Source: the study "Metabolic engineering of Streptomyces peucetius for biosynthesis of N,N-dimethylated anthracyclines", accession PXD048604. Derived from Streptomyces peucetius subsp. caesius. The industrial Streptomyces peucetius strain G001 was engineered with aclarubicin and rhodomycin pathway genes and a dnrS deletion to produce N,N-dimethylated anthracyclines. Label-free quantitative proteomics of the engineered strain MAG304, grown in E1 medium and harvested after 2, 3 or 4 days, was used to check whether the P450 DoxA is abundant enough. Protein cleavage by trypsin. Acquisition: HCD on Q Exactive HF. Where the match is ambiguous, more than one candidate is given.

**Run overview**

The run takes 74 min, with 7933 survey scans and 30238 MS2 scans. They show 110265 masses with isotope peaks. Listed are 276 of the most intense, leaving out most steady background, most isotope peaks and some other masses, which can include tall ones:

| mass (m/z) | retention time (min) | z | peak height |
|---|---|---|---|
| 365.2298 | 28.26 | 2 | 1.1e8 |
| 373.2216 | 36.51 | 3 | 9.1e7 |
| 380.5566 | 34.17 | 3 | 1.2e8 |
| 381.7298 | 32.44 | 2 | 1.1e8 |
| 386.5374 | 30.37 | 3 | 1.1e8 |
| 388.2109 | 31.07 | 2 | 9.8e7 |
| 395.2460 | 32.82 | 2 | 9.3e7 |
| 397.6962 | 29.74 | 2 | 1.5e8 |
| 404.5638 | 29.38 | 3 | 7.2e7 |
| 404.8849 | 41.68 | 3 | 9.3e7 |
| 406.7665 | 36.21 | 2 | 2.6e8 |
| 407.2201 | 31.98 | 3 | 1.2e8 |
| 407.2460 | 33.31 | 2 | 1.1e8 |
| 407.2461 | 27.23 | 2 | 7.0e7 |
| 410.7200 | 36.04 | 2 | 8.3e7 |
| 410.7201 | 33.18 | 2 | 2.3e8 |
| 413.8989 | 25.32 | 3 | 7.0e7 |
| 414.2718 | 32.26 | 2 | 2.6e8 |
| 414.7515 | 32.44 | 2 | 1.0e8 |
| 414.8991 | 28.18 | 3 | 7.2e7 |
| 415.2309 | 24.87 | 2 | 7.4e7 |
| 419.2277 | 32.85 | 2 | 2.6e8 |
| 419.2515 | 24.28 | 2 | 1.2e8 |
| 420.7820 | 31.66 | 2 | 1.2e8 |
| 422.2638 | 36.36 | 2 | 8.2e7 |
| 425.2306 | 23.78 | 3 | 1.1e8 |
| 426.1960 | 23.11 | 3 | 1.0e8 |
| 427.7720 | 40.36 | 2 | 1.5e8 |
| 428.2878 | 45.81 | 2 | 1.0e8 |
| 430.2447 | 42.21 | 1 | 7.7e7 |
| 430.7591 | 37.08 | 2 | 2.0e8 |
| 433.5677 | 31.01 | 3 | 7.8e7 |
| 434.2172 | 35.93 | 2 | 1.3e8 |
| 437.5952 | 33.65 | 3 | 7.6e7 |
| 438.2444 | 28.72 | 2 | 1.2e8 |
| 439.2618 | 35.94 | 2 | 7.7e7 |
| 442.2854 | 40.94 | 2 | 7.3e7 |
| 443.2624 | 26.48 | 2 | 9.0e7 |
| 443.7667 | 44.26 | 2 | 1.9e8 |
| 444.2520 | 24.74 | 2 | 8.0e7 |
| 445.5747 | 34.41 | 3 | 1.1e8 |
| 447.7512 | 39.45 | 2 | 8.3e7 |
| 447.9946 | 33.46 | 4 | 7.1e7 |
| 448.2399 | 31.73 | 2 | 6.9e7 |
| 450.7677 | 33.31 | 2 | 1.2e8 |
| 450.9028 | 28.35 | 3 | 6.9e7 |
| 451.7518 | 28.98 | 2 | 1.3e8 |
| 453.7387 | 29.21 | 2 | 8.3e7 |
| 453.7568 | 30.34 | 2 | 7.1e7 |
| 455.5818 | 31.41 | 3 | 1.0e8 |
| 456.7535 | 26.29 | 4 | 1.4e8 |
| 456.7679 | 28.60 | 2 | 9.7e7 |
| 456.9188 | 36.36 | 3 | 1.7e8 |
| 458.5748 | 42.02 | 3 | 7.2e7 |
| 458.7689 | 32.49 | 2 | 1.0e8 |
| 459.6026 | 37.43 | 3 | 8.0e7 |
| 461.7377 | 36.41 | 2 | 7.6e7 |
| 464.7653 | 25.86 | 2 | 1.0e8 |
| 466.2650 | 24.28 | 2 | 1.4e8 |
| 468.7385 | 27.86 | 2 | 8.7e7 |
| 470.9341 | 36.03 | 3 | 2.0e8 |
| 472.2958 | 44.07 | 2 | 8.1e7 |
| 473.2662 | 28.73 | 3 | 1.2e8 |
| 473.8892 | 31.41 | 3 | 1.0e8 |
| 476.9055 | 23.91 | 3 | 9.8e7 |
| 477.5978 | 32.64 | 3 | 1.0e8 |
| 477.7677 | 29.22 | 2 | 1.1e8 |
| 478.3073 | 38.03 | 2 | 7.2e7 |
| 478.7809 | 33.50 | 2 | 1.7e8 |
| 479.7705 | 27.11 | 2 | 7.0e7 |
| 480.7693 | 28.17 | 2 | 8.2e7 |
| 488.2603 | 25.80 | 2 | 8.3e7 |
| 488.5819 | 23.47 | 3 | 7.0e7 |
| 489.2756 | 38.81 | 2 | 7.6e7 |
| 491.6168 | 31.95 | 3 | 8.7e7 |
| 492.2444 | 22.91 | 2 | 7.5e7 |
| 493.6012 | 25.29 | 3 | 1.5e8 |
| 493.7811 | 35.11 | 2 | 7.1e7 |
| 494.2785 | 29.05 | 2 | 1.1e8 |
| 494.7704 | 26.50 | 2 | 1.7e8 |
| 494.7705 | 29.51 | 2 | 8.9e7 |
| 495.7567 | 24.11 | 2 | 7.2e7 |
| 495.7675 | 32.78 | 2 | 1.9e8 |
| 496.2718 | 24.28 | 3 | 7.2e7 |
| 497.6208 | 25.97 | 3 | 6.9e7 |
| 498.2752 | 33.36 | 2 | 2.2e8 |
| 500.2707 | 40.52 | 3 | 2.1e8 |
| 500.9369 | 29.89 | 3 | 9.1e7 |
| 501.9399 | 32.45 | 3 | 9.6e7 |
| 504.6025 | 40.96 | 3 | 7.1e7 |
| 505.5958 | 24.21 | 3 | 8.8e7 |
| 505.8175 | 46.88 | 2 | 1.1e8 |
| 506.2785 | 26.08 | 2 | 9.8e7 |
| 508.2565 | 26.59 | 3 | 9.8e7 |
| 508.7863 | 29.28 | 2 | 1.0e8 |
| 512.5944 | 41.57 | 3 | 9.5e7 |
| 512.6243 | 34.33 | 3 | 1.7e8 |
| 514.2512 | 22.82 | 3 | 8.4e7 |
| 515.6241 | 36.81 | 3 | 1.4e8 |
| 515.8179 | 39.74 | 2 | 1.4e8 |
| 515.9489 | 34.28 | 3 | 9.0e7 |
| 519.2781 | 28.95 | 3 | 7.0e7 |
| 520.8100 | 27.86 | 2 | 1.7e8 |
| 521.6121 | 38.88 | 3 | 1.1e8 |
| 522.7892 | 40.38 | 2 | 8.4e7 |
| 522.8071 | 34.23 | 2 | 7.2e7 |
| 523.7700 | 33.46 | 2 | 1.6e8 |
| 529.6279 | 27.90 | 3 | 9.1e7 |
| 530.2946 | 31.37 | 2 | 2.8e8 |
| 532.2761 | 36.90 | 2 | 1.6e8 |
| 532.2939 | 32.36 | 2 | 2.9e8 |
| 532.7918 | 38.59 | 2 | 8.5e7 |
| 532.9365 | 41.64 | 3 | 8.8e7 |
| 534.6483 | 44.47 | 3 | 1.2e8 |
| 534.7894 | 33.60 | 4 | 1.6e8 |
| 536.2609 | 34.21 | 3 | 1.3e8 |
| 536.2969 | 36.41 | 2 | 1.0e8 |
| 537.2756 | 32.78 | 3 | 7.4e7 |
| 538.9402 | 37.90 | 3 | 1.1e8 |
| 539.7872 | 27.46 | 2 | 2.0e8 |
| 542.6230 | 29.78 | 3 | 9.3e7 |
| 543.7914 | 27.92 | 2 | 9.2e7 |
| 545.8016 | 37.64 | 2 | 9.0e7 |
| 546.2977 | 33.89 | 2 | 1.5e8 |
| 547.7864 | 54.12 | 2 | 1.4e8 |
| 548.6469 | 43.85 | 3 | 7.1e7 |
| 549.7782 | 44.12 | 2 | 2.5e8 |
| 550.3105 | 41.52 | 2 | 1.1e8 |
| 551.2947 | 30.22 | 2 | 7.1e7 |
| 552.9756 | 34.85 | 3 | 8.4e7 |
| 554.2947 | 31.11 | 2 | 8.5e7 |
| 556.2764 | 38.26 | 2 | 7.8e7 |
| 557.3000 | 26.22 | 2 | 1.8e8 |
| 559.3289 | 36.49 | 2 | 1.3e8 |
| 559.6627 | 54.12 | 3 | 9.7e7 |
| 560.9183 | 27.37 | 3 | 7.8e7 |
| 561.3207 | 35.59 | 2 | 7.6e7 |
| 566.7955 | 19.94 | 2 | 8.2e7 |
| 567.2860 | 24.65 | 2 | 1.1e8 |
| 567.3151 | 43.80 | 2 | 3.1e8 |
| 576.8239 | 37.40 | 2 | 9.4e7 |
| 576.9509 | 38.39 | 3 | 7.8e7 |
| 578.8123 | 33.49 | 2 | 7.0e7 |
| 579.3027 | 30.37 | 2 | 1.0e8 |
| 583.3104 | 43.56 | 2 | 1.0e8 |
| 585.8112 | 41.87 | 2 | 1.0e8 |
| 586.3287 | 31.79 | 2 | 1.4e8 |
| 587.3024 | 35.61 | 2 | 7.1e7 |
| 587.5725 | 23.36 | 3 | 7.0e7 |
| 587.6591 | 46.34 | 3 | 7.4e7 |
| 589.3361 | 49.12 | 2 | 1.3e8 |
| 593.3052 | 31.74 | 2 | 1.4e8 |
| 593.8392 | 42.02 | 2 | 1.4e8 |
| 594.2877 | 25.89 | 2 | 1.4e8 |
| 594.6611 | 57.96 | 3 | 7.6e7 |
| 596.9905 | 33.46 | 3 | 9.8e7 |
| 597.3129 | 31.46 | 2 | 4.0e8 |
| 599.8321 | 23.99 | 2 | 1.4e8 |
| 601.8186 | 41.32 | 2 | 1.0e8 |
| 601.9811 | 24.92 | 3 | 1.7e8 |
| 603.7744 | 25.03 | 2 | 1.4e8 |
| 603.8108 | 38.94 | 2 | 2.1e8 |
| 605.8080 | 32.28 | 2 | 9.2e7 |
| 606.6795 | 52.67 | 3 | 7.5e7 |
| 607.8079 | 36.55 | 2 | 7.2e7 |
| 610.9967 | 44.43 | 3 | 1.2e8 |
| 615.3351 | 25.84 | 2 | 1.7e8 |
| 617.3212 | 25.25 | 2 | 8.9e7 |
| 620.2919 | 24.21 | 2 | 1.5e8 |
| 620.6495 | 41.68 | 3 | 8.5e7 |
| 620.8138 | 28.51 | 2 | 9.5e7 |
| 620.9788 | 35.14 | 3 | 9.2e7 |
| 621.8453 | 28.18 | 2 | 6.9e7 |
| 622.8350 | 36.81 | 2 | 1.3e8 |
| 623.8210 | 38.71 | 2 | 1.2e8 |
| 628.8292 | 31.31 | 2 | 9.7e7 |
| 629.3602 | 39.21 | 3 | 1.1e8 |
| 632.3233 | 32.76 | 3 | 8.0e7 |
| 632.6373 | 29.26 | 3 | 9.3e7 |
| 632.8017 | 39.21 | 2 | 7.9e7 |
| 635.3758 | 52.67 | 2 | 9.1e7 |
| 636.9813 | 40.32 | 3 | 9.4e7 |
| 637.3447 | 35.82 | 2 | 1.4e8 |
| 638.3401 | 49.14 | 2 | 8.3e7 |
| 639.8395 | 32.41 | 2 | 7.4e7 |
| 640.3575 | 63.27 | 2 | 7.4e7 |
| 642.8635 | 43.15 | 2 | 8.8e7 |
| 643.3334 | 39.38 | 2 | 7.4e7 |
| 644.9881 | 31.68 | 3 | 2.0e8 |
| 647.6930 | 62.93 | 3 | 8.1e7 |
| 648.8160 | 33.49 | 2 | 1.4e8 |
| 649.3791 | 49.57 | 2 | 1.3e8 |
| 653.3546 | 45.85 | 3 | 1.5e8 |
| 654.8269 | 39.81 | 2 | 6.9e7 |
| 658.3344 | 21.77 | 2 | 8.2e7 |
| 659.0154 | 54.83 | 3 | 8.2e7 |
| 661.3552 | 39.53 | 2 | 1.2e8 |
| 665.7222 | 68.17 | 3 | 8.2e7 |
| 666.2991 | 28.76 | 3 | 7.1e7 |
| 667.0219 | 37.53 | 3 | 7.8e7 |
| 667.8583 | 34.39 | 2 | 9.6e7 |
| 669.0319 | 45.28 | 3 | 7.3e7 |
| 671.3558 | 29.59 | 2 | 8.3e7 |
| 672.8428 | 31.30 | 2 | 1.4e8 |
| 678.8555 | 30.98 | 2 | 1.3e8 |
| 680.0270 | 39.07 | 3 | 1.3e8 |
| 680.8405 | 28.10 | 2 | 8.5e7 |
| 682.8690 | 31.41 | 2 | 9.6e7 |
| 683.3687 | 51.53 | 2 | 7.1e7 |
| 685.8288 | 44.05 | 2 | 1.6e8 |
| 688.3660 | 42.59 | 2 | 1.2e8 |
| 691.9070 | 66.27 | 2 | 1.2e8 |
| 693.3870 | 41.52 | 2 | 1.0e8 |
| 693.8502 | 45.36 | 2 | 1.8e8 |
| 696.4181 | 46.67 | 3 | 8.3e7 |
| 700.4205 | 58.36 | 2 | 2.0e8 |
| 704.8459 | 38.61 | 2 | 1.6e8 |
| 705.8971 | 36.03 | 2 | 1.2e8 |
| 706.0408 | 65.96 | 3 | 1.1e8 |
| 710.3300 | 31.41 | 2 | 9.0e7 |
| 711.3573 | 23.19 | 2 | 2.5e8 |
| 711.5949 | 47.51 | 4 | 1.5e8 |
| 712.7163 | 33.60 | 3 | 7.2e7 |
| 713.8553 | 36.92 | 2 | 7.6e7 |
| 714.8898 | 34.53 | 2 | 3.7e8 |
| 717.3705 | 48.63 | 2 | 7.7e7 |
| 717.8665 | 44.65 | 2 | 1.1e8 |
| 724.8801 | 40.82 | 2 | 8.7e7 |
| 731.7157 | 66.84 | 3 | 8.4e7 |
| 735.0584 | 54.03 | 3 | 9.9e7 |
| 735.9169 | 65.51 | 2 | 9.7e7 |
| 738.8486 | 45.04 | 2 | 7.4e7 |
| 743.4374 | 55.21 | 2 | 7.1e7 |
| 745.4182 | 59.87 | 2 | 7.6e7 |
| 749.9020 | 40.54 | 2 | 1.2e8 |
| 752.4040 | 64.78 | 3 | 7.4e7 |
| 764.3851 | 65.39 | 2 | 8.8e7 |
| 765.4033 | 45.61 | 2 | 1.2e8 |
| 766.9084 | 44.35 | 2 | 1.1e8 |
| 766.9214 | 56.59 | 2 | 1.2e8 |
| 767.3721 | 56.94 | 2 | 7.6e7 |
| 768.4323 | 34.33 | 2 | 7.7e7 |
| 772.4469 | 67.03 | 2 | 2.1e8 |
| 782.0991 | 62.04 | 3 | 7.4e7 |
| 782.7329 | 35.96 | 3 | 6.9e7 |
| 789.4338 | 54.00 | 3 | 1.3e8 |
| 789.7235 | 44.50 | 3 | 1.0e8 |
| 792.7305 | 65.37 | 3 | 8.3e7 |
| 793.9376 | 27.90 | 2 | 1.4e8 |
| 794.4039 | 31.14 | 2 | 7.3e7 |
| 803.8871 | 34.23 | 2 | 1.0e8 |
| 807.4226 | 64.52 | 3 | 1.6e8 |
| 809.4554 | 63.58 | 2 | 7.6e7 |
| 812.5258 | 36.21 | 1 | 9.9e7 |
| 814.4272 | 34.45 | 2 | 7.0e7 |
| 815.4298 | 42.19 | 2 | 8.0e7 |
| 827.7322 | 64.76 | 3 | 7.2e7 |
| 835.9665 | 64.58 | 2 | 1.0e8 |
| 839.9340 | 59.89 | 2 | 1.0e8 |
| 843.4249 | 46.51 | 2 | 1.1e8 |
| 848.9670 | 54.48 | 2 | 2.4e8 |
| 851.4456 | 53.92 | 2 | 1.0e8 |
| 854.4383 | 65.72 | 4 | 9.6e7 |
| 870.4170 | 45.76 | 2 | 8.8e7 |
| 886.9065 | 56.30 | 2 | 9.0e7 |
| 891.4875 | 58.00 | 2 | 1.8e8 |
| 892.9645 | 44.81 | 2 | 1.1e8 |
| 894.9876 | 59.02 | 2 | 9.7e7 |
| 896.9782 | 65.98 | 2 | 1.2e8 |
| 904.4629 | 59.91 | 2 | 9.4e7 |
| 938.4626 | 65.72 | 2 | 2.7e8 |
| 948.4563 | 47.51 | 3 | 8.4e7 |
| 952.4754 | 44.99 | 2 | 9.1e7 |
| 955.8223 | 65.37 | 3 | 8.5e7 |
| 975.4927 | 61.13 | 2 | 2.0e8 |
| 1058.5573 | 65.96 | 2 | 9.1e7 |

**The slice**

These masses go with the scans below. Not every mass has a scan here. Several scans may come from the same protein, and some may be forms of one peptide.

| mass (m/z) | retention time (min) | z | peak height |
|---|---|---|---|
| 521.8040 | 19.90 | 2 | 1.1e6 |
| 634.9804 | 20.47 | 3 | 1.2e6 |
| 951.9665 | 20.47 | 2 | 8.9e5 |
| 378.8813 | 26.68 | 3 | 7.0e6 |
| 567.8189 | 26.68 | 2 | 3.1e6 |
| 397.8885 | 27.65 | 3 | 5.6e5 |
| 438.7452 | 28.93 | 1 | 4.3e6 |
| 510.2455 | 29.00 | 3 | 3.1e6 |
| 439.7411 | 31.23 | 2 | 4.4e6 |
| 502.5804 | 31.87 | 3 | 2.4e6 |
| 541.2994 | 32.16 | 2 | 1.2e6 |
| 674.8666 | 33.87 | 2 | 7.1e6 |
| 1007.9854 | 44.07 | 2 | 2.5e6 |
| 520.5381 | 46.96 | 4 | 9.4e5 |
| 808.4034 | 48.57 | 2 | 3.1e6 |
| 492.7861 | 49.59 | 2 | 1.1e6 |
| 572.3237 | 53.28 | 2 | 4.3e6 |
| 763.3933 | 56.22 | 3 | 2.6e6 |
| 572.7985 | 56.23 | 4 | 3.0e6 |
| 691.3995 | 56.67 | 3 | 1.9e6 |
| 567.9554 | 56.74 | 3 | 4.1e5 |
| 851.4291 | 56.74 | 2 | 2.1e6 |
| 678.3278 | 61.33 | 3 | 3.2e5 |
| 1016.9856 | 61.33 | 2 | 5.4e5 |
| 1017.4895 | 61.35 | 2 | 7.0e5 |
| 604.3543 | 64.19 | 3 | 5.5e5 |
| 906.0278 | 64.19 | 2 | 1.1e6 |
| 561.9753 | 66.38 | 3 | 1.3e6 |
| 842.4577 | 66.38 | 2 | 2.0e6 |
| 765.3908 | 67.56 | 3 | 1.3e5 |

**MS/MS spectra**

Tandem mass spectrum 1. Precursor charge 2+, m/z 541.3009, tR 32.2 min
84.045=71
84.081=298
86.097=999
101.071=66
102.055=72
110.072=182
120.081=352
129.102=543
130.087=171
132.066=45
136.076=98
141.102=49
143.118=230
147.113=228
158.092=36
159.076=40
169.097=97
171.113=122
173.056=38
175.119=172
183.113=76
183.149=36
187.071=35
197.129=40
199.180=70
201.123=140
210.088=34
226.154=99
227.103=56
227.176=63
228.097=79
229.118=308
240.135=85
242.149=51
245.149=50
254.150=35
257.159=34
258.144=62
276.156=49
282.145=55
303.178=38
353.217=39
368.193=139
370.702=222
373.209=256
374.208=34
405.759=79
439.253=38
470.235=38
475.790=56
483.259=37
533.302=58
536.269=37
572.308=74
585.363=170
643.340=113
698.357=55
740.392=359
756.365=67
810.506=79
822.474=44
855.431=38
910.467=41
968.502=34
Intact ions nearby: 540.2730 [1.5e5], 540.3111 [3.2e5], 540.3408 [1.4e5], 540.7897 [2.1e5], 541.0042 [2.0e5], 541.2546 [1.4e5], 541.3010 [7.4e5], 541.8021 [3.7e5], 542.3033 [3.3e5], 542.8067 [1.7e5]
Matched peaks: y_1 (147.113); y_2 (276.156); y_3 (373.209); y_5 (572.308); y_6 (643.340); y_7 (740.392); y_7 2+ (370.702); y_9 (968.502); b_2 (229.118); b_4 (439.253); y_1-H2O (129.102); y_1-NH3 (130.087); y_2-H2O (258.144); y_4-H2O (483.259); a_2 (201.123); int PA-CO (141.102); int PA (169.097); int PE (227.103); int PAA (240.135); int LPAA (353.217); int PAAQ (368.193); immonium E-H2O (84.045); immonium K-NH3 (84.081); immonium L/I (86.097); immonium Q (101.071); immonium E (102.055)
Match: IDLPAAQPEK, probability 99%
From: Elongation factor 4 (lepA, A0ABY6I518)

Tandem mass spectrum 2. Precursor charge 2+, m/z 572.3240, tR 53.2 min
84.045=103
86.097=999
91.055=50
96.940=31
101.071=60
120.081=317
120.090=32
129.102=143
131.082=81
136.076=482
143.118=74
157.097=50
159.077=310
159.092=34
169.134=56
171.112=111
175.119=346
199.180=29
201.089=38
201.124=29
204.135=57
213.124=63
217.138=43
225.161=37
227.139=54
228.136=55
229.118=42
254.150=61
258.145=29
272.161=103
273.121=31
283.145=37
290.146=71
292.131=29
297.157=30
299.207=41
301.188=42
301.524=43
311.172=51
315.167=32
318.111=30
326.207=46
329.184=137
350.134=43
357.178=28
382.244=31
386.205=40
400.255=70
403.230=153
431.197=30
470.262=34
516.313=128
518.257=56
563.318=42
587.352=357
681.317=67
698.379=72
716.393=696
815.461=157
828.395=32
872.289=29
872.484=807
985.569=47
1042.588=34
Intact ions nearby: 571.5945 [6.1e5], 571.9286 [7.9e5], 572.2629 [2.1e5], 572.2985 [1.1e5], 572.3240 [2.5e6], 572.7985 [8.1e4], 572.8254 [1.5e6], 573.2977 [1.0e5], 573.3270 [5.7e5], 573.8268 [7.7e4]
Matched peaks: y_1 (175.119); y_2 (290.146); y_3 (403.230); y_4 (516.313); y_5 (587.352); y_6 (716.393); y_7 (815.461); y_8 (872.484); y_9 (985.569); y_10 (1042.588); b_2 (159.077); b_3 (272.161); b_4 (329.184); y_2-NH3 (273.121); y_3-NH3 (386.205); y_6-H2O (698.379); b_3-H2O (254.150); b_4-H2O (311.172); a_2 (131.082); a_4 (301.188); precursor-H2O 2+ (563.318); int GV-CO (129.102); int GL-CO (143.118); int GV (157.097); int GL (171.112); int EA (201.089); int VE-CO (201.124); int GLG (228.136); int VE (229.118); int GVEA (357.178); immonium E-H2O (84.045); immonium L/I (86.097)
Match: TGLGVEALLDR, probability 99%
From: Elongation factor 4 (lepA, A0ABY6I518)
Likely also present: LMDAYQYFYDAQGK (3+, m/z 571.59): y_2 (204.135); b_4 (431.197); y_5 (518.257); y_6 (681.317); y_7 (828.395)

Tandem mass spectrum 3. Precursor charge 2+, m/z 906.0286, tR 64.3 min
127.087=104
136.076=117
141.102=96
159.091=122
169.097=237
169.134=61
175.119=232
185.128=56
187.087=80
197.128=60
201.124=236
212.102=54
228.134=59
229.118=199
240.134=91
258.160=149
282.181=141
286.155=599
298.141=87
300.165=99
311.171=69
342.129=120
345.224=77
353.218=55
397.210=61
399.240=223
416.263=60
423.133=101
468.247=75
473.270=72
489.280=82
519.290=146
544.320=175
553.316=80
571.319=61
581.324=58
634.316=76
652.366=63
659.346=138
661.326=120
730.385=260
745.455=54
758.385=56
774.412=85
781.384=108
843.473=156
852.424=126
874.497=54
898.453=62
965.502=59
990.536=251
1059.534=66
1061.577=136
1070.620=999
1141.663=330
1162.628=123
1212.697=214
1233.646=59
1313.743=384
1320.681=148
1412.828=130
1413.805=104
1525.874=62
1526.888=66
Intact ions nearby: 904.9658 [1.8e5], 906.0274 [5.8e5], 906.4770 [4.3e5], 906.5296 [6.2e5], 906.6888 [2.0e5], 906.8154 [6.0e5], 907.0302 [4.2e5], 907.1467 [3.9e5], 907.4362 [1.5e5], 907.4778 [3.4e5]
Matched peaks: y_1 (175.119); y_7 (745.455); y_8 (874.497); y_10 (1070.620); y_11 (1141.663); y_12 (1212.697); y_13 (1313.743); y_14 (1412.828); y_15 (1525.874); b_2 (286.155); b_3 (399.240); a_2 (258.160); int AAP (240.134); immonium W (159.091); y_15 13C (1526.888)
Match: VWLVTAAPVETATIIAR, probability 99%
From: HAD-IB family hydrolase (OGH68_20775, A0ABY6I9X4)
Likely also present: DLAPALATGASGATTVSATAFLADQAGIR (3+, m/z 906.48): b_2 (229.118); y_3 (345.224); b_4 (397.210); y_4 (416.263); b_5 (468.247); y_5 (544.320); b_7 (652.366); y_6 (659.346); y_7 (730.385); y_8 (843.473); y_9 (990.536); y_10 (1061.577); y_11 (1162.628)

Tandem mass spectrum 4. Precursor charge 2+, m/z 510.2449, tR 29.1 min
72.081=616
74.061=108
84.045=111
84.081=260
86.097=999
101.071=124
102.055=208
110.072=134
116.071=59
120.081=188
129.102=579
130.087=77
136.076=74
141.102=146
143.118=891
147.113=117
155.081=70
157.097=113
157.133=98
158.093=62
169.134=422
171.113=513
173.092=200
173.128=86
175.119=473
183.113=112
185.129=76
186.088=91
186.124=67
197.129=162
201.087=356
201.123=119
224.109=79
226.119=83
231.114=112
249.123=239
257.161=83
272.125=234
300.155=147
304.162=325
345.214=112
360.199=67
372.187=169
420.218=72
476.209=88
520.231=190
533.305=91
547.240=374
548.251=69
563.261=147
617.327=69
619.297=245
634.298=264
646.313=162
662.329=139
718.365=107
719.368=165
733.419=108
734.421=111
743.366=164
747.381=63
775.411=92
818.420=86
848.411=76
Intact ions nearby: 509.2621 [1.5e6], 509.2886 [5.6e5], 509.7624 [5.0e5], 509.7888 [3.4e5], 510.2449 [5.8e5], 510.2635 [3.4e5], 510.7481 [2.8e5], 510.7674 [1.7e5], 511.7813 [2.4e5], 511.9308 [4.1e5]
Matched peaks: y_1 (175.119); y_2 (304.162); y_4 (476.209); y_5 (547.240); y_6 (646.313); y_7 (743.366); y_7 2+ (372.187); y_1-NH3 (158.093); a_1 (102.055); a_2 (249.123); immonium V (72.081); immonium E-H2O (84.045); immonium F (120.081)
Match: EFPVAGDER, probability 95%
From: HAD-IB family hydrolase (OGH68_20775, A0ABY6I9X4)

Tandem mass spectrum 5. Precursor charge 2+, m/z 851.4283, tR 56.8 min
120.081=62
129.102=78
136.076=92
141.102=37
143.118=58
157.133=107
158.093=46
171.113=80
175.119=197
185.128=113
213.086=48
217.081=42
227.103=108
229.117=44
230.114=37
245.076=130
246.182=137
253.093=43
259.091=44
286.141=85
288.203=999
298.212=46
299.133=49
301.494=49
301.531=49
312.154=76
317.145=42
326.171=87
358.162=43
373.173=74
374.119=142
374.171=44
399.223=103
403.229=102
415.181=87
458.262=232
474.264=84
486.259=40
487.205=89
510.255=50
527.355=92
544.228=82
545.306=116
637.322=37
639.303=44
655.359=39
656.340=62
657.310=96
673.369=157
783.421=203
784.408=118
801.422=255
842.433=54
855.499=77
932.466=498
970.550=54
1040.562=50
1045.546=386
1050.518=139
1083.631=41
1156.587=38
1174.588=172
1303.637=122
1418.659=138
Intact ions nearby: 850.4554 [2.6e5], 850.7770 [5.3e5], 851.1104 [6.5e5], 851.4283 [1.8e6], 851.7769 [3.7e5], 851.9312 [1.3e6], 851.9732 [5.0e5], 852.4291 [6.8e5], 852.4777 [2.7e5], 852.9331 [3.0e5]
Matched peaks: y_1 (175.119); y_2 (288.203); y_3 (403.229); y_4 (474.264); y_5 (545.306); y_6 (673.369); y_7 (801.422); y_8 (932.466); y_9 (1045.546); y_10 (1174.588); y_11 (1303.637); y_12 (1418.659); b_2 (171.113); b_4 (399.223); b_6 (657.310); y_1-NH3 (158.093); y_6-H2O (655.359); y_6-NH3 (656.340); y_10-H2O (1156.587); b_5-H2O (510.255); b_6-H2O (639.303); a_2 (143.118); int DE-CO (217.081); int ID (229.117); int DE (245.076); int EE (259.091); int GID (286.141); int IDE (358.162); int DEE (374.119); int GIDE (415.181); int IDEE (487.205)
Match: LGIDEELMQQAADIR, probability 99%

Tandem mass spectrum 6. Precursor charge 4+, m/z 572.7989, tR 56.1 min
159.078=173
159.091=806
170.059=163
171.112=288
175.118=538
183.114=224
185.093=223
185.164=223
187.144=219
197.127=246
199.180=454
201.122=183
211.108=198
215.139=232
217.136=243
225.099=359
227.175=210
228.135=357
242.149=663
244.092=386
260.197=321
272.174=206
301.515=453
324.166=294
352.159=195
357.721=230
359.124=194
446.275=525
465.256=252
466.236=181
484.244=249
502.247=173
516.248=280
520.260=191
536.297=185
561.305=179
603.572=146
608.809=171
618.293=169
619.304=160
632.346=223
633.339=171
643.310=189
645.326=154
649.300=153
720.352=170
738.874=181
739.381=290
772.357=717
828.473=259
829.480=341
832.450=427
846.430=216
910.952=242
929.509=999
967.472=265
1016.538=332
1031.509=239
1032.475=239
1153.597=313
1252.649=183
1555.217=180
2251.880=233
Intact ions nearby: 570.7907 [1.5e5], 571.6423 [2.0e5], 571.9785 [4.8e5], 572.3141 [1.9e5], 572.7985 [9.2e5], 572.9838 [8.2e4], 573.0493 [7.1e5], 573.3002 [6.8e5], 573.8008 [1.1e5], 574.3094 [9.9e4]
Matched peaks: y_2 (260.197); y_3 (446.275); y_4 (561.305); y_5 (632.346); y_7 (832.450); y_8 (929.509); y_8 2+ (465.256); y_9 (1016.538); y_10 (1153.597); y_11 (1252.649); y_13 2+ (738.874); y_17 2+ (967.472); y_17 3+ (645.326); b_3 (242.149); b_9-H2O 2+ (466.236); b_14-NH3 2+ (720.352); int VHS (324.166); int DVH (352.159); immonium W (159.091); y_13 2+ 13C (739.381)
Match: AGLLNEDVHSVHSPSLADWLK, probability 99%

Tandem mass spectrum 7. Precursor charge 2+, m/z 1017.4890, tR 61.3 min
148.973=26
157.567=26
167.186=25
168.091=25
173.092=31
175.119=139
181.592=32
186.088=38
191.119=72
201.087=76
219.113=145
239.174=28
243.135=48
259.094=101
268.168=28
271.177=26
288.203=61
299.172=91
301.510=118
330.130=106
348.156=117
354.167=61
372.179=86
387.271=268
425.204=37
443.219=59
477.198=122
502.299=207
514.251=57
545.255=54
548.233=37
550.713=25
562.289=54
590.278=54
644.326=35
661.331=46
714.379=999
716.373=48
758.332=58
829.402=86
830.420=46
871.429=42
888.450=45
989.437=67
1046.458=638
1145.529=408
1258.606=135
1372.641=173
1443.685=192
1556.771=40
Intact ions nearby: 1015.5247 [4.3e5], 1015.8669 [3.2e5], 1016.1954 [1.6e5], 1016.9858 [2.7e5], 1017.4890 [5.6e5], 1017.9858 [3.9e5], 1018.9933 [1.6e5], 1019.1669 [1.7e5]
Matched peaks: y_1 (175.119); y_2 (288.203); y_3 (387.271); y_4 (502.299); y_6 (714.379); y_7 (829.402); y_8 (989.437); y_9 (1046.458); y_10 (1145.529); y_11 (1258.606); y_12 (1372.641); y_13 (1443.685); y_14 (1556.771); b_2 (219.113); b_3 (348.156); b_4 (477.198); b_5 (590.278); b_8 (888.450); y_2-NH3 (271.177); b_7-NH3 (758.332); b_8-NH3 (871.429); a_2 (191.119); a_5 (562.289); int AE-CO (173.092); int AN (186.088); int AE (201.087); int EL (243.135); int EE (259.094); int LAN (299.172); int AEE (330.130); int EEL-H2O (354.167); int EEL (372.179)
Match: FAEELANLVGC[Carbamidomethyl]DPDDVLR selected as M+1, probability 99%
From: Elongation factor 4 (lepA, A0ABY6I518)

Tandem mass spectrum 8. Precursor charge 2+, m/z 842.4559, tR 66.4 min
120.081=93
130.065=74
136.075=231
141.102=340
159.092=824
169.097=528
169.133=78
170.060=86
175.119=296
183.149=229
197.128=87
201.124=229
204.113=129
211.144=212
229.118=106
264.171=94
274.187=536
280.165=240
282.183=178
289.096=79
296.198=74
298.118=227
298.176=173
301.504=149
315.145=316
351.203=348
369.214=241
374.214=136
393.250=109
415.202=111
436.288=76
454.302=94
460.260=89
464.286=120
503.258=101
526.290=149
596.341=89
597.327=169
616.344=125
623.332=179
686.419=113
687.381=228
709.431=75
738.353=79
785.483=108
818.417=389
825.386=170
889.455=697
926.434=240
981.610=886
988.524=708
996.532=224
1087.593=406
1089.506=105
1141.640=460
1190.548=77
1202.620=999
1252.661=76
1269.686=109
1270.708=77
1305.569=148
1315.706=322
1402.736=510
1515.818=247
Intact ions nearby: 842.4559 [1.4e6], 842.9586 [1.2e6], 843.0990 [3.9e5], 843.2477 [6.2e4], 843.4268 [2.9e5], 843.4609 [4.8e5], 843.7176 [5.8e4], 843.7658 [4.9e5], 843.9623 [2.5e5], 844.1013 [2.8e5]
Matched peaks: y_1 (175.119); y_3 (374.214); y_4 (503.258); y_5 (616.344); y_6 (687.381); y_7 (818.417); y_8 (889.455); y_9 (988.524); y_10 (1087.593); y_11 (1202.620); y_12 (1315.706); y_13 (1402.736); y_14 (1515.818); b_2 (169.097); b_3 (282.183); b_4 (369.214); b_6 (597.327); b_3-H2O (264.171); b_4-H2O (351.203); b_5-H2O (464.286); a_2 (141.102); int PL-CO (183.149); int LS (201.124); int PL (211.144); int ID (229.118); int PLS-H2O (280.165); int PLS (298.176); int PLSID (526.290)
Match: APLSIDVVAMALEQAR, probability 90%

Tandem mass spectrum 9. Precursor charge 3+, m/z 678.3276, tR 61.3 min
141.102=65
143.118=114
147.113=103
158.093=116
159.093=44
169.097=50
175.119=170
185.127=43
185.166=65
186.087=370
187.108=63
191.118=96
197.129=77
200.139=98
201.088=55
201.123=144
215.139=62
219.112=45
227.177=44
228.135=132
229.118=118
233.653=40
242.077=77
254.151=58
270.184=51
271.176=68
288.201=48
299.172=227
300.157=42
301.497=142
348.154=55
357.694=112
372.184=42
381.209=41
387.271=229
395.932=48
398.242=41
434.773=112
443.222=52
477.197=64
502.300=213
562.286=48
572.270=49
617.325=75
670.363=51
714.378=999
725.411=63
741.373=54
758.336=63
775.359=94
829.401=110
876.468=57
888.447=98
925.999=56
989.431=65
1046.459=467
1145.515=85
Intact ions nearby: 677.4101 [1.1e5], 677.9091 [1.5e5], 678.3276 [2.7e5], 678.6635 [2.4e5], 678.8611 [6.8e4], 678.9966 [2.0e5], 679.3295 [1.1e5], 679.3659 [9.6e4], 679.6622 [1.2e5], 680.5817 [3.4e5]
Matched peaks: y_1 (175.119); y_2 (288.201); y_3 (387.271); y_4 (502.300); y_5 (617.325); y_6 (714.378); y_6 2+ (357.694); y_7 (829.401); y_8 (989.431); y_9 (1046.459); y_10 (1145.515); b_2 (219.112); b_3 (348.154); b_4 (477.197); b_7 (775.359); b_8 (888.447); y_1-NH3 (158.093); y_2-NH3 (271.176); y_5-H2O 2+ (300.157); b_5-H2O (572.270); b_7-NH3 (758.336); a_2 (191.118); int LA (185.127); int AN (186.087); int NL-CO (200.139); int AE (201.088); int NL (228.135); int LVG (270.184); int LAN (299.172); int ANLV (398.242)
Match: FAEELANLVGC[Carbamidomethyl]DPDDVLR, probability 99%
From: Elongation factor 4 (lepA, A0ABY6I518)

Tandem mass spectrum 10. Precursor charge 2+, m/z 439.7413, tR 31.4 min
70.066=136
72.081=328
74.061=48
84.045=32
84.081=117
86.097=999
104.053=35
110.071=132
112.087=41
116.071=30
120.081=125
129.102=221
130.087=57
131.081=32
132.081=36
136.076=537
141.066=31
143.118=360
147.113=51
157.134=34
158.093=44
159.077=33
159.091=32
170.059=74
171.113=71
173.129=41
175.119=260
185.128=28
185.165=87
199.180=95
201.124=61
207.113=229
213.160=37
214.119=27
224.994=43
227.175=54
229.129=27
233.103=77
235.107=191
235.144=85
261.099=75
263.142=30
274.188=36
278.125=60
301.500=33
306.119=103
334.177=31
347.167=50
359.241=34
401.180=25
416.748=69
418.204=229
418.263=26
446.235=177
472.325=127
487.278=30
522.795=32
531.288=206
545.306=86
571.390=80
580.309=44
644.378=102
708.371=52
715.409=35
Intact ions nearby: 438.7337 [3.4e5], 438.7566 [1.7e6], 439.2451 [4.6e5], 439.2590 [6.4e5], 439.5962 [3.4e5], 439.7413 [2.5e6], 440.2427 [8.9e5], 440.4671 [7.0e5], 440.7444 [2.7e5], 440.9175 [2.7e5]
Matched peaks: y_1 (175.119); y_4 (418.204); y_5 (531.288); y_6 (644.378); y_7 (715.409); b_2 (235.107); y_1-NH3 (158.093); y_4-NH3 (401.180); a_2 (207.113); int IG-CO (143.118); int AI-CO (157.134); int IG (171.113); int AI (185.128); int II-CO (199.180); int II (227.175); immonium E-H2O (84.045); immonium L/I (86.097); immonium R-NH3 (112.087); immonium Y (136.076)
Match: YAIIGGER, probability 99%

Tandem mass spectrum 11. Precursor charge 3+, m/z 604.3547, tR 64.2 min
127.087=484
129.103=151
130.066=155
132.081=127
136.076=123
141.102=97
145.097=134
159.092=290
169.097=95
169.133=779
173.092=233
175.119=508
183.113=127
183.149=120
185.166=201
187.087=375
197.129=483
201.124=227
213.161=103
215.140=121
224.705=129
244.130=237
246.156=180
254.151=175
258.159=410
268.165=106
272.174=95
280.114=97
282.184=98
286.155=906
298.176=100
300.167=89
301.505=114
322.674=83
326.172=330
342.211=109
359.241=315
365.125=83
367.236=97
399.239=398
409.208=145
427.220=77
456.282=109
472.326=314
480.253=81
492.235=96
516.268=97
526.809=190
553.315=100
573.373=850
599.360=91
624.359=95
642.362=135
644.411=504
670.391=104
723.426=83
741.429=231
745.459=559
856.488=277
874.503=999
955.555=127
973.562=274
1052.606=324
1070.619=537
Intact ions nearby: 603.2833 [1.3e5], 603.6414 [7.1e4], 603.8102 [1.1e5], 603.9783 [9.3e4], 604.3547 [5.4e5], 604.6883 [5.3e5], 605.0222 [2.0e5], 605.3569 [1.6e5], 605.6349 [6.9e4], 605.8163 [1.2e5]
The same neutral mass as scan 3, at another charge and at about the same time. Recurring here: scan 3's b_2, b_3, y_1, y_7, y_8 and y_10.
Matched peaks: y_1 (175.119); y_2 (246.156); y_3 (359.241); y_4 (472.326); y_5 (573.373); y_6 (644.411); y_7 (745.459); y_8 (874.503); y_9 (973.562); y_10 (1070.619); y_16 2+ (856.488); b_2 (286.155); b_3 (399.239); b_5 (599.360); b_6 (670.391); b_7 (741.429); y_3-NH3 (342.211); y_9-H2O (955.555); y_10-H2O (1052.606); y_10-H2O 2+ (526.809); b_7-H2O (723.426); a_2 (258.159); int AP-CO (141.102); int TA-CO (145.097); int AP (169.097); int PV-CO (169.133); int TA (173.092); int VT-H2O (183.113); int LV-CO (185.166); int PV (197.129); int VT (201.124); int LV (213.161); int TI (215.140); int TAA (244.130); int APV (268.165); int PVE (326.172); int PVET (427.220); immonium W (159.092)
Match: VWLVTAAPVETATIIAR, probability 99%
From: HAD-IB family hydrolase (OGH68_20775, A0ABY6I9X4)

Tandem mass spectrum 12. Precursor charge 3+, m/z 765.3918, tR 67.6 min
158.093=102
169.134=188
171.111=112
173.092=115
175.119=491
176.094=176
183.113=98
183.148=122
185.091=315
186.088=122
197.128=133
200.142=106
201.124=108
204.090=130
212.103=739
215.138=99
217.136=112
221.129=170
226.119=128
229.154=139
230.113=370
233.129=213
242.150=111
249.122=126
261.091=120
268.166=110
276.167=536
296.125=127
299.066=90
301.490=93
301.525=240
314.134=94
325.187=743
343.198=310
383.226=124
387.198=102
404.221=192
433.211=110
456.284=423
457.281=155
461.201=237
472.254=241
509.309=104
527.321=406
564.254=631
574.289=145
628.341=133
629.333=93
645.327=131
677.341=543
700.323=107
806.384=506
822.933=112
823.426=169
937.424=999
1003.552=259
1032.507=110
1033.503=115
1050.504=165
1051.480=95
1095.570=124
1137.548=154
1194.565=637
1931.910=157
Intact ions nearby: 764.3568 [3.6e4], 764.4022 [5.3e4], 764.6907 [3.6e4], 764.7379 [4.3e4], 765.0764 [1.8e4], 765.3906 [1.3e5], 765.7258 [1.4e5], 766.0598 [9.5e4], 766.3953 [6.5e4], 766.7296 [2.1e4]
Matched peaks: y_1 (175.119); y_2 (276.167); y_3 (404.221); y_4 (564.254); y_5 (677.341); y_6 (806.384); y_7 (937.424); y_8 (1050.504); y_9 (1137.548); y_10 (1194.565); b_2 (230.113); b_3 (343.198); b_4 (456.284); b_5 (527.321); y_1-NH3 (158.093); y_3-NH3 (387.198); y_8-H2O (1032.507); y_11-H2O 2+ (645.327); b_2-H2O (212.103); b_3-H2O (325.187); b_5-H2O (509.309); int SI-H2O (183.113); int PS (185.091); int TI-H2O (197.128); int SI (201.124); int TI (215.138); int ME (261.091); int PSE-H2O (296.125); int PSE (314.134); int PSEF (461.201); int PSEFI (574.289); y_8-H2O 13C (1033.503)
Match: [Carbamidomethyl]-ATILAPSEFIGSIMELC[Carbamidomethyl]QTR, probability 75%; else something unlisted, probability 25%
From: Elongation factor 4 (lepA, A0ABY6I518), if the peptide is right

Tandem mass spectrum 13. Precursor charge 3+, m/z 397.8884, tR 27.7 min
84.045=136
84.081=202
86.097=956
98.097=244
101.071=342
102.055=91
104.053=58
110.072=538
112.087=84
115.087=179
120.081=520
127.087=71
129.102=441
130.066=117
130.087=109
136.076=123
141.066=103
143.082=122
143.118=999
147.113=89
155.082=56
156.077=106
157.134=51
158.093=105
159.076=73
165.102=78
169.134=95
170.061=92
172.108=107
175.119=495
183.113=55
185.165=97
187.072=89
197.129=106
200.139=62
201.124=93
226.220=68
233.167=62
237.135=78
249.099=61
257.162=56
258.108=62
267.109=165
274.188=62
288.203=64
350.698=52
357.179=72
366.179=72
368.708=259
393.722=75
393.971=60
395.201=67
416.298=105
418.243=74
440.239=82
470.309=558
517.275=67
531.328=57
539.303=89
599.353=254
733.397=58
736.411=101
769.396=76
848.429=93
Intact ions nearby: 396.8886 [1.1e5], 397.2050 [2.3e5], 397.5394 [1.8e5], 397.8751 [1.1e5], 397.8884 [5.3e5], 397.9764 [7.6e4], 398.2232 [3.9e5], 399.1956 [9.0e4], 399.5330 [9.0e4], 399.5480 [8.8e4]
Matched peaks: y_1 (175.119); y_2 (274.188); y_4 (470.309); y_5 (599.353); y_6 (736.411); y_6 2+ (368.708); y_7 2+ (418.243); b_3 (357.179); y_1-NH3 (158.093); y_2-NH3 (257.162); a_1 (143.118); int AD-CO (159.076); int PV-CO (169.134); int AD (187.072); int PV (197.129); int VH (237.135); int HE-H2O (249.099); int HE (267.109); int VHE (366.179); immonium E-H2O (84.045); immonium L/I (86.097); immonium E (102.055); immonium H (110.072); immonium R-NH3 (112.087)
Match: [Carbamidomethyl]-IADVHEPVVR, probability 70%; else something unlisted, probability 30%
From: Elongation factor 4 (lepA, A0ABY6I518), if the peptide is right

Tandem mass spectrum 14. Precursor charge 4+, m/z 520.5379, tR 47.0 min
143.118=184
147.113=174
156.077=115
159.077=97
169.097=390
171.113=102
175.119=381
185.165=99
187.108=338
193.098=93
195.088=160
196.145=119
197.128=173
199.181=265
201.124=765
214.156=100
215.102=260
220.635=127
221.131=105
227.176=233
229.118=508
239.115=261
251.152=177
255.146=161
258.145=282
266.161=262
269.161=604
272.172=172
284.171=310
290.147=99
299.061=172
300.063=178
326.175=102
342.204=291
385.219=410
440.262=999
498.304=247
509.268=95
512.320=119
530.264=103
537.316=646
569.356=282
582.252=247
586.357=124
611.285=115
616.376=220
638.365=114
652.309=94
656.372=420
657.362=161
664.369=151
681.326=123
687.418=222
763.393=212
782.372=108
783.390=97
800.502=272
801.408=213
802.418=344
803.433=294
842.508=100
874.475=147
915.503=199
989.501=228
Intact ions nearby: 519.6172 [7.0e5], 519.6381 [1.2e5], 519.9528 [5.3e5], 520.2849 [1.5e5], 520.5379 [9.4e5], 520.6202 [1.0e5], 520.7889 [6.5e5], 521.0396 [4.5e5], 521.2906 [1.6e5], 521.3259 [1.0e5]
Matched peaks: y_1 (147.113); y_2 (284.171); y_3 (385.219); y_4 (498.304); y_6 (656.372); y_7 (803.433); y_8 (874.475); y_9 (989.501); y_14 2+ (763.393); y_14 3+ (509.268); b_2 (215.102); y_2-H2O (266.161); y_6-H2O (638.365); a_2 (187.108); int DIL (342.204)
Match: VDILLHGDKVDAFSAITHK, probability 99%
From: Elongation factor 4 (lepA, A0ABY6I518)

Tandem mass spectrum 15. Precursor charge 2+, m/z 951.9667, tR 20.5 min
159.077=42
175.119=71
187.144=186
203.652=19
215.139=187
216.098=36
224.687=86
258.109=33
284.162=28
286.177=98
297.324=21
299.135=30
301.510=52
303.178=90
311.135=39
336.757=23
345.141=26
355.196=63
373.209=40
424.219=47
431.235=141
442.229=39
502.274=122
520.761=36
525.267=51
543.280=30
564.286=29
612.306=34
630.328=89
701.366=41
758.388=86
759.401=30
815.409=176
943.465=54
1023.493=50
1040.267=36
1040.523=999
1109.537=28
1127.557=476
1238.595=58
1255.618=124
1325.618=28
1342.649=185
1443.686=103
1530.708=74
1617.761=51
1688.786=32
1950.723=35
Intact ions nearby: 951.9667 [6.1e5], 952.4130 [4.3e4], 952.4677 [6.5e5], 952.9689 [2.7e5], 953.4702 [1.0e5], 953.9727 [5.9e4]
Matched peaks: y_1 (175.119); y_3 (303.178); y_5 (431.235); y_6 (502.274); y_7 (630.328); y_8 (701.366); y_9 (758.388); y_10 (815.409); y_11 (943.465); y_12 (1040.523); y_12 2+ (520.761); y_13 (1127.557); y_13 2+ (564.286); y_14 (1255.618); y_15 (1342.649); y_16 (1443.686); y_17 (1530.708); y_18 (1617.761); y_19 (1688.786); b_2 (215.139); b_3 (286.177); b_4 (373.209); y_12-NH3 (1023.493); y_13-H2O (1109.537); y_14-NH3 (1238.595); y_15-NH3 (1325.618); b_4-H2O (355.196); b_5-H2O (442.229); b_6-H2O (543.280); a_2 (187.144); int AS (159.077); int SQ (216.098)
Match: TLASSTSQSPQGGAQAGAGAR, probability 99%

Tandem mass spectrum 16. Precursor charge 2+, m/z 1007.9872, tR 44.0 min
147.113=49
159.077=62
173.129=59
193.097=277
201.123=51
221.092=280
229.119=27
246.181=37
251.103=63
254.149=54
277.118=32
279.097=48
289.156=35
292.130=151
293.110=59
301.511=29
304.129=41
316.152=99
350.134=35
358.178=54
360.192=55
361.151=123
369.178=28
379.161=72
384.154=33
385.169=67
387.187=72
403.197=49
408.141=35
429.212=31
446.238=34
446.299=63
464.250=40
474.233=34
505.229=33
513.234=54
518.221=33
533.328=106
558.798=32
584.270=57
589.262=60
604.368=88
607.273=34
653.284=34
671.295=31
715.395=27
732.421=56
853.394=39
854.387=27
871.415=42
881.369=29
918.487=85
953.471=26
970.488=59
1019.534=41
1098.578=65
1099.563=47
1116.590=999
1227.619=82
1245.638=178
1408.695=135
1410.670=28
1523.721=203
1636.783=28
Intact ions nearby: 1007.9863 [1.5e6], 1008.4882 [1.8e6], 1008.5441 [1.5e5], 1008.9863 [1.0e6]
Matched peaks: y_1 (147.113); y_2 (246.181); y_4 (446.299); y_5 (533.328); y_6 (604.368); y_7 (732.421); y_9 (918.487); y_10 (1019.534); y_11 (1116.590); y_11 2+ (558.798); y_12 (1245.638); y_13 (1408.695); y_14 (1523.721); b_2 (221.092); b_3 (292.130); b_4 (379.161); b_6 (607.273); y_7-NH3 (715.395); y_11-H2O (1098.578); y_11-NH3 (1099.563); y_12-H2O (1227.619); b_4-H2O (361.151); b_5-H2O (474.233); b_6-H2O (589.262); b_8-H2O (881.369); a_2 (193.097); int AS (159.077); int SL-CO (173.129); int SL (201.123); int LD (229.119); int DY-CO (251.103); int DY (279.097); int SLD (316.152); int EPTG (385.169); int ASLD (387.187); int DYE (408.141); int PTGEQ (513.234); int PTGEQA (584.270)
Match: GYASLDYEPTGEQASSLVK, probability 99%
From: Elongation factor 4 (lepA, A0ABY6I518)

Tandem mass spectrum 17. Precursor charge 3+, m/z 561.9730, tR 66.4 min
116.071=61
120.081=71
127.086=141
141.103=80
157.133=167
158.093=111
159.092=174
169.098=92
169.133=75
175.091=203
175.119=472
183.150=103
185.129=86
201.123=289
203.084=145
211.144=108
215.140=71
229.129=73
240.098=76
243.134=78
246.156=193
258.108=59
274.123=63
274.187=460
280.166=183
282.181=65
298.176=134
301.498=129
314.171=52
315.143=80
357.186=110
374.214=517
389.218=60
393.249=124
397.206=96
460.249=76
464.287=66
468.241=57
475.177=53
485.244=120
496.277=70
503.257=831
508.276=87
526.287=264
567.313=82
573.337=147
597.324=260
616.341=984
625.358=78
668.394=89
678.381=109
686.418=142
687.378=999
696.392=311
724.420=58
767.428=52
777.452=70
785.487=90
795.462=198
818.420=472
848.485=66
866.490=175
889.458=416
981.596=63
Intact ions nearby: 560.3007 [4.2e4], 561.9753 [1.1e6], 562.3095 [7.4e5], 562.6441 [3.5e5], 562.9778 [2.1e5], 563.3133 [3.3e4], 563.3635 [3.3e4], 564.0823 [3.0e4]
Same neutral mass as scan 8, in a different charge state and at about the same time. The peaks in common include that scan's b_6, y_1, y_3, y_4, y_5, y_6, y_7 and y_8.
Matched peaks: y_1 (175.119); y_2 (246.156); y_3 (374.214); y_4 (503.257); y_5 (616.341); y_6 (687.378); y_7 (818.420); y_8 (889.458); b_2 (169.098); b_3 (282.181); b_6 (597.324); b_7 (696.392); b_8 (795.462); b_9 (866.490); y_1-NH3 (158.093); y_2-NH3 (229.129); y_3-NH3 (357.186); y_4-H2O (485.244); b_5-H2O (464.287); b_7-H2O (678.381); b_8-H2O (777.452); b_9-H2O (848.485); a_2 (141.103); a_7 (668.394); int AL-CO (157.133); int AM-CO (175.091); int PL-CO (183.150); int AL (185.129); int LS (201.123); int AM (203.084); int PL (211.144); int LE-CO (215.140); int EQ-H2O (240.098); int LE (243.134); int EQ (258.108); int AMA (274.123); int PLS-H2O (280.166); int PLS (298.176); int DVV (314.171); int PLSID (526.287); int PLSIDV (625.358)
Match: APLSIDVVAMALEQAR, probability 90%

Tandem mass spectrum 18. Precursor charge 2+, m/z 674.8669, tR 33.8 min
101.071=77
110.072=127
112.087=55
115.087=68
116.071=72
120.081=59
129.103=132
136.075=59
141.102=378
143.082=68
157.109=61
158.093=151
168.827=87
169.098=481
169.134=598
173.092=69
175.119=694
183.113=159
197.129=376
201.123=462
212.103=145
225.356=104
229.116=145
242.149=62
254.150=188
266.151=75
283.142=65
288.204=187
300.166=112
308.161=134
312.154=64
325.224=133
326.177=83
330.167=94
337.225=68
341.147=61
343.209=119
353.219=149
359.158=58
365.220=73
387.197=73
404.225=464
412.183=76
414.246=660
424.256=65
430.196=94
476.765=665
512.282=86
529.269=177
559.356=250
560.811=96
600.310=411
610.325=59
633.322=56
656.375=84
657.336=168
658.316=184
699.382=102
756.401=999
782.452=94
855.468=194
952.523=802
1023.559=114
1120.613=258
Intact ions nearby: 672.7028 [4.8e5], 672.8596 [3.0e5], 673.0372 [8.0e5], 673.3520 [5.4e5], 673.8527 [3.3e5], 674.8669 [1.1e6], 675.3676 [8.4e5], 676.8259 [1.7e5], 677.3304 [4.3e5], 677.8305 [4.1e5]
Matched peaks: y_1 (175.119); y_3 (343.209); y_4 (414.246); y_5 (529.269); y_6 (600.310); y_7 (699.382); y_8 (756.401); y_9 (855.468); y_10 (952.523); y_10 2+ (476.765); y_11 (1023.559); y_11 2+ (512.282); y_12 (1120.613); y_12 2+ (560.811); b_2 (229.116); y_1-H2O (157.109); y_1-NH3 (158.093); b_3-H2O (308.161); a_2 (201.123); int PA-CO (141.102); int PA (169.098); int VP-CO (169.134); int VP (197.129); int PVG (254.150); int PAP (266.151); int PVGV (353.219); int VPAP (365.220); int PVGVA (424.256); immonium R-NH3 (112.087)
Match: EVPAPVGVADAPAR, probability 99%
From: Elongation factor 4 (lepA, A0ABY6I518)

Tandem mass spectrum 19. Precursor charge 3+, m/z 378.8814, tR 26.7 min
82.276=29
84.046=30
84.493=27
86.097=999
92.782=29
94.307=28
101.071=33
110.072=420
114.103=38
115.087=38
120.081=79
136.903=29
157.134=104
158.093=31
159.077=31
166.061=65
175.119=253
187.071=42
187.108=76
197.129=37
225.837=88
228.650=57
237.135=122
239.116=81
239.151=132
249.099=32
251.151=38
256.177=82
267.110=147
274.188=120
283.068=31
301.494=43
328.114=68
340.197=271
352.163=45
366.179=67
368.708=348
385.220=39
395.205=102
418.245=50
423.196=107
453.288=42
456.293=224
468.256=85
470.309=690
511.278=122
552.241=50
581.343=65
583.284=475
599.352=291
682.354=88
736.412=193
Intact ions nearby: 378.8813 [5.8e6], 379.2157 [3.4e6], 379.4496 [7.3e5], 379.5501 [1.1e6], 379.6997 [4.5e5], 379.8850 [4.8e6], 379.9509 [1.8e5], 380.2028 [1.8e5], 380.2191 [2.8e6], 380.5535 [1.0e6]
Matched peaks: y_1 (175.119); y_2 (274.188); y_4 (470.309); y_5 (599.352); y_6 (736.412); y_6 2+ (368.708); y_7 2+ (418.245); y_9 2+ (511.278); y_1-NH3 (158.093); y_2-H2O (256.177); y_4-NH3 (453.288); y_5-H2O (581.343); a_2 (157.134); int AD-CO (159.077); int AD (187.071); int PV (197.129); int VH (237.135); int HE-CO (239.116); int HE-H2O (249.099); int HE (267.110); int DVH (352.163); int VHE (366.179); int ADVH (423.196); immonium E-H2O (84.046); immonium L/I (86.097); immonium H (110.072)
Match: IADVHEPVVR, probability 99%
From: Elongation factor 4 (lepA, A0ABY6I518)

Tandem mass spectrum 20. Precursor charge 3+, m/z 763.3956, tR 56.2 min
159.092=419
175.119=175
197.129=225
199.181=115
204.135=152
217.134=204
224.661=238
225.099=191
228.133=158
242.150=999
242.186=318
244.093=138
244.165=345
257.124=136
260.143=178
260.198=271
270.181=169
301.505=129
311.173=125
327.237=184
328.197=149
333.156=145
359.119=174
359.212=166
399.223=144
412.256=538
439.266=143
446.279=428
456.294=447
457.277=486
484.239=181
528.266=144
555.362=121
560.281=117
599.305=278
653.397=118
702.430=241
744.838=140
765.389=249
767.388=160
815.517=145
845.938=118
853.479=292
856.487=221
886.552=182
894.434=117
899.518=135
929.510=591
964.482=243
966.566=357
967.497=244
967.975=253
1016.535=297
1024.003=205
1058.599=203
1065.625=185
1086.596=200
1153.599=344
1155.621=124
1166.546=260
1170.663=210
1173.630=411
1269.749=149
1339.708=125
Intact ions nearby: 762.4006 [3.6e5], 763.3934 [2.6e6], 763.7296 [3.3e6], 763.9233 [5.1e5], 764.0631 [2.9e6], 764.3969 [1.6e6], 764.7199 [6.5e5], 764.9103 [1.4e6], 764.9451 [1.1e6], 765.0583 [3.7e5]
The same neutral mass as scan 6, at another charge and at about the same time. Shared peaks include scan 6's b_3, y_2, y_3, y_8, y_9 and y_10.
Matched peaks: y_2 (260.198); y_3 (446.279); y_8 (929.510); y_9 (1016.535); y_10 (1153.599); y_12 (1339.708); y_15 2+ (845.938); y_18 2+ (1024.003); b_3 (242.150); y_2-H2O (242.186); int NED (359.119); int PSLAD (484.239); immonium W (159.092)
Match: AGLLNEDVHSVHSPSLADWLK, probability 90%

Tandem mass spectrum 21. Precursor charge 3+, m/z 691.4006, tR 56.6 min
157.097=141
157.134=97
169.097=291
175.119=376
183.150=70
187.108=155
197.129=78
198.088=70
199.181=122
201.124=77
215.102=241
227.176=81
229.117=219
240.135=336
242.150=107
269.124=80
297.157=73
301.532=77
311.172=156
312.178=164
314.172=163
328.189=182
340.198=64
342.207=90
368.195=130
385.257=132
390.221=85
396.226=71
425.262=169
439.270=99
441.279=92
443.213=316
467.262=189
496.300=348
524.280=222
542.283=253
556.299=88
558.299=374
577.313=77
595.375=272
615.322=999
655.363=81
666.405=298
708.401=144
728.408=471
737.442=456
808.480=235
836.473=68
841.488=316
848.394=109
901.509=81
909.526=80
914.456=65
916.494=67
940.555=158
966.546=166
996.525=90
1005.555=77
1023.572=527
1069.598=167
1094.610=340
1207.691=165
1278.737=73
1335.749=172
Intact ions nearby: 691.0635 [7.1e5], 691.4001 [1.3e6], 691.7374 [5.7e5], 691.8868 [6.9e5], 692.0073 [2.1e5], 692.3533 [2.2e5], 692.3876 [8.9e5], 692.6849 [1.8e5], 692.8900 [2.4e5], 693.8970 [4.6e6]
Matched peaks: y_1 (175.119); y_2 (312.178); y_3 (425.262); y_4 (496.300); y_6 (666.405); y_7 (737.442); y_8 (808.480); y_9 (909.526); y_10 (966.546); y_11 (1023.572); y_12 (1094.610); y_13 (1207.691); y_14 (1278.737); y_15 (1335.749); y_21 2+ (901.509); b_2 (157.097); y_8-NH3 2+ (396.226); y_11-H2O (1005.555); int PAA (240.135); int GAL (242.150); int PAAA (311.172); int PAAAG (368.195); int PAAAGV (467.262)
Match: VGIPAAAGVGALAGGTAAAVALHR selected as M+1, probability 99%
From: HAD-IB family hydrolase (OGH68_20775, A0ABY6I9X4)

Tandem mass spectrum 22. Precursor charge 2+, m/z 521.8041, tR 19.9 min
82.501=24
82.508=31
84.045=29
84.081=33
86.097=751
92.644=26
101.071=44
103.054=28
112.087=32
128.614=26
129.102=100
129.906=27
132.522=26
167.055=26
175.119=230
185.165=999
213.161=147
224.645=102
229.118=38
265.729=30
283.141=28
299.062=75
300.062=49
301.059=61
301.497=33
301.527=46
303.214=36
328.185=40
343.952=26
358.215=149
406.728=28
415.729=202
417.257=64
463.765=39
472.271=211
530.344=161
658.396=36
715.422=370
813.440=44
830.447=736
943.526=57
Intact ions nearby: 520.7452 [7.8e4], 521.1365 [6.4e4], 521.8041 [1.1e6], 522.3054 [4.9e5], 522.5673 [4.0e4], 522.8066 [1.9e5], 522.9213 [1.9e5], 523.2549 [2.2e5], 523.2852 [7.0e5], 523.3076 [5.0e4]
Matched peaks: y_1 (175.119); y_2 (303.214); y_3 (417.257); y_4 (530.344); y_5 (658.396); y_6 (715.422); y_6 2+ (358.215); y_7 (830.447); y_7 2+ (415.729); y_8 (943.526); y_8 2+ (472.271); b_2 (213.161); b_3 (328.185); y_7-H2O 2+ (406.728); a_2 (185.165); int ID (229.118); immonium Q-NH3 (84.045); immonium K-NH3 (84.081); immonium L/I (86.097); immonium Q (101.071); immonium R-NH3 (112.087)
Match: VIDGQLNKR, probability 99%
From: Elongation factor 4 (lepA, A0ABY6I518)

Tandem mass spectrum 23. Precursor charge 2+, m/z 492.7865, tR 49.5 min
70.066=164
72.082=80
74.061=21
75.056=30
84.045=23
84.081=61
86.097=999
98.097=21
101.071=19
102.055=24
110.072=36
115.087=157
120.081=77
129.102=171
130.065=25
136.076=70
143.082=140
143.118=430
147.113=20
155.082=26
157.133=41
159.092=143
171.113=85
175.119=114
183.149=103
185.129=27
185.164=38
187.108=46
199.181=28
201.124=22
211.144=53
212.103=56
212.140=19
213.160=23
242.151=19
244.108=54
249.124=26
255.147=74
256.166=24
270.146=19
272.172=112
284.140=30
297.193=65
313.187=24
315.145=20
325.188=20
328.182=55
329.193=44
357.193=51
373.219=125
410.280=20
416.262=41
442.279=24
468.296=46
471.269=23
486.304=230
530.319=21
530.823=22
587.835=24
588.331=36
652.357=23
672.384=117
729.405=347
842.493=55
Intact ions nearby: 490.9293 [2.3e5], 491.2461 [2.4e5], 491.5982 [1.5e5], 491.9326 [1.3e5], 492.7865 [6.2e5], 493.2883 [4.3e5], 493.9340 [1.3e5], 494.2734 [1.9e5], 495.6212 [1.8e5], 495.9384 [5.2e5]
Matched peaks: y_1 (175.119); y_2 (272.172); y_3 (373.219); y_4 (486.304); y_5 (672.384); y_6 (729.405); y_7 (842.493); b_2 (143.082); b_3 (256.166); b_4 (313.187); y_2-NH3 (255.147); y_4-H2O (468.296); y_5-NH3 2+ (328.182); a_2 (115.087); int LG-CO (143.118); int AL-CO (157.133); int LG (171.113); int AL (185.129); int ALG (242.151); int GW (244.108); int LGW (357.193); immonium P (70.066); immonium T (74.061); immonium L/I (86.097); immonium W (159.092)
Match: AALGWLTPR, probability 99%
From: HAD-IB family hydrolase (OGH68_20775, A0ABY6I9X4)

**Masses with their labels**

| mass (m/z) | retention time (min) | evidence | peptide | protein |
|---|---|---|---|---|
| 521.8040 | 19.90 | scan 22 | VIDGQLNKR | lepA |
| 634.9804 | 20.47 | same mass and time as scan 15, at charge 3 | TLASSTSQSPQGGAQAGAGAR | - |
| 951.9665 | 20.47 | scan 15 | TLASSTSQSPQGGAQAGAGAR | - |
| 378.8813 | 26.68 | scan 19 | IADVHEPVVR | lepA |
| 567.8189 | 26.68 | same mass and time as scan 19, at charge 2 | IADVHEPVVR | lepA |
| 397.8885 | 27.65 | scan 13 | [Carbamidomethyl]-IADVHEPVVR (uncertain) | lepA, if the peptide is right |
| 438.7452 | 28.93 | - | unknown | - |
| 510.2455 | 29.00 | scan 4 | EFPVAGDER | HAD-IB family hydrolase (A0ABY6I9X4) |
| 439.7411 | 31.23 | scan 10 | YAIIGGER | - |
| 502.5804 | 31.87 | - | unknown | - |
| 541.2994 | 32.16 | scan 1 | IDLPAAQPEK | lepA |
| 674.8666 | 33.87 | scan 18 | EVPAPVGVADAPAR | lepA |
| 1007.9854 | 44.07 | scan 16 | GYASLDYEPTGEQASSLVK | lepA |
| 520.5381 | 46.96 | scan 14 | VDILLHGDKVDAFSAITHK | lepA |
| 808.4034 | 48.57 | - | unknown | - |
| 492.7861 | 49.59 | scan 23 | AALGWLTPR | HAD-IB family hydrolase (A0ABY6I9X4) |
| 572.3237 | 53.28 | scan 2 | TGLGVEALLDR | lepA |
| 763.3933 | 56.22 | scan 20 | AGLLNEDVHSVHSPSLADWLK | - |
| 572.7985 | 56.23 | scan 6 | AGLLNEDVHSVHSPSLADWLK | - |
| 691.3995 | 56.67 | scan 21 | VGIPAAAGVGALAGGTAAAVALHR selected as M+1 | HAD-IB family hydrolase (A0ABY6I9X4) |
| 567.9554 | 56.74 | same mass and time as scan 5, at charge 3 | LGIDEELMQQAADIR | - |
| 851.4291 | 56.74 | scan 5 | LGIDEELMQQAADIR | - |
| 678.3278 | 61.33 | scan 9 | FAEELANLVGC[Carbamidomethyl]DPDDVLR | lepA |
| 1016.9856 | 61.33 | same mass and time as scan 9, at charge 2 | FAEELANLVGC[Carbamidomethyl]DPDDVLR | lepA |
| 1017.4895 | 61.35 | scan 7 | FAEELANLVGC[Carbamidomethyl]DPDDVLR selected as M+1 | lepA |
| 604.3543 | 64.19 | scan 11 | VWLVTAAPVETATIIAR | HAD-IB family hydrolase (A0ABY6I9X4) |
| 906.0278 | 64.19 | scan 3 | VWLVTAAPVETATIIAR | HAD-IB family hydrolase (A0ABY6I9X4) |
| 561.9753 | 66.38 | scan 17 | APLSIDVVAMALEQAR | - |
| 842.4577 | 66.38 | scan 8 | APLSIDVVAMALEQAR | - |
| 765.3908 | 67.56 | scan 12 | [Carbamidomethyl]-ATILAPSEFIGSIMELC[Carbamidomethyl]QTR (uncertain) | lepA, if the peptide is right |

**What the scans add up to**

- Scans 1, 2, 7, 9, 14, 16, 18, 19 and 22: 8 peptides of Elongation factor 4 (lepA, A0ABY6I518). These scans cover residues 152-179, 184-194, 198-211, 231-239, 414-423 and 483-520 of its 621 residues. Scans 12 and 13 may belong here too.
- Scans 3, 4, 11, 21 and 23: 4 peptides of HAD-IB family hydrolase (OGH68_20775, A0ABY6I9X4). These scans cover residues 2-10, 52-60, 169-185 and 287-310 of its 313 residues.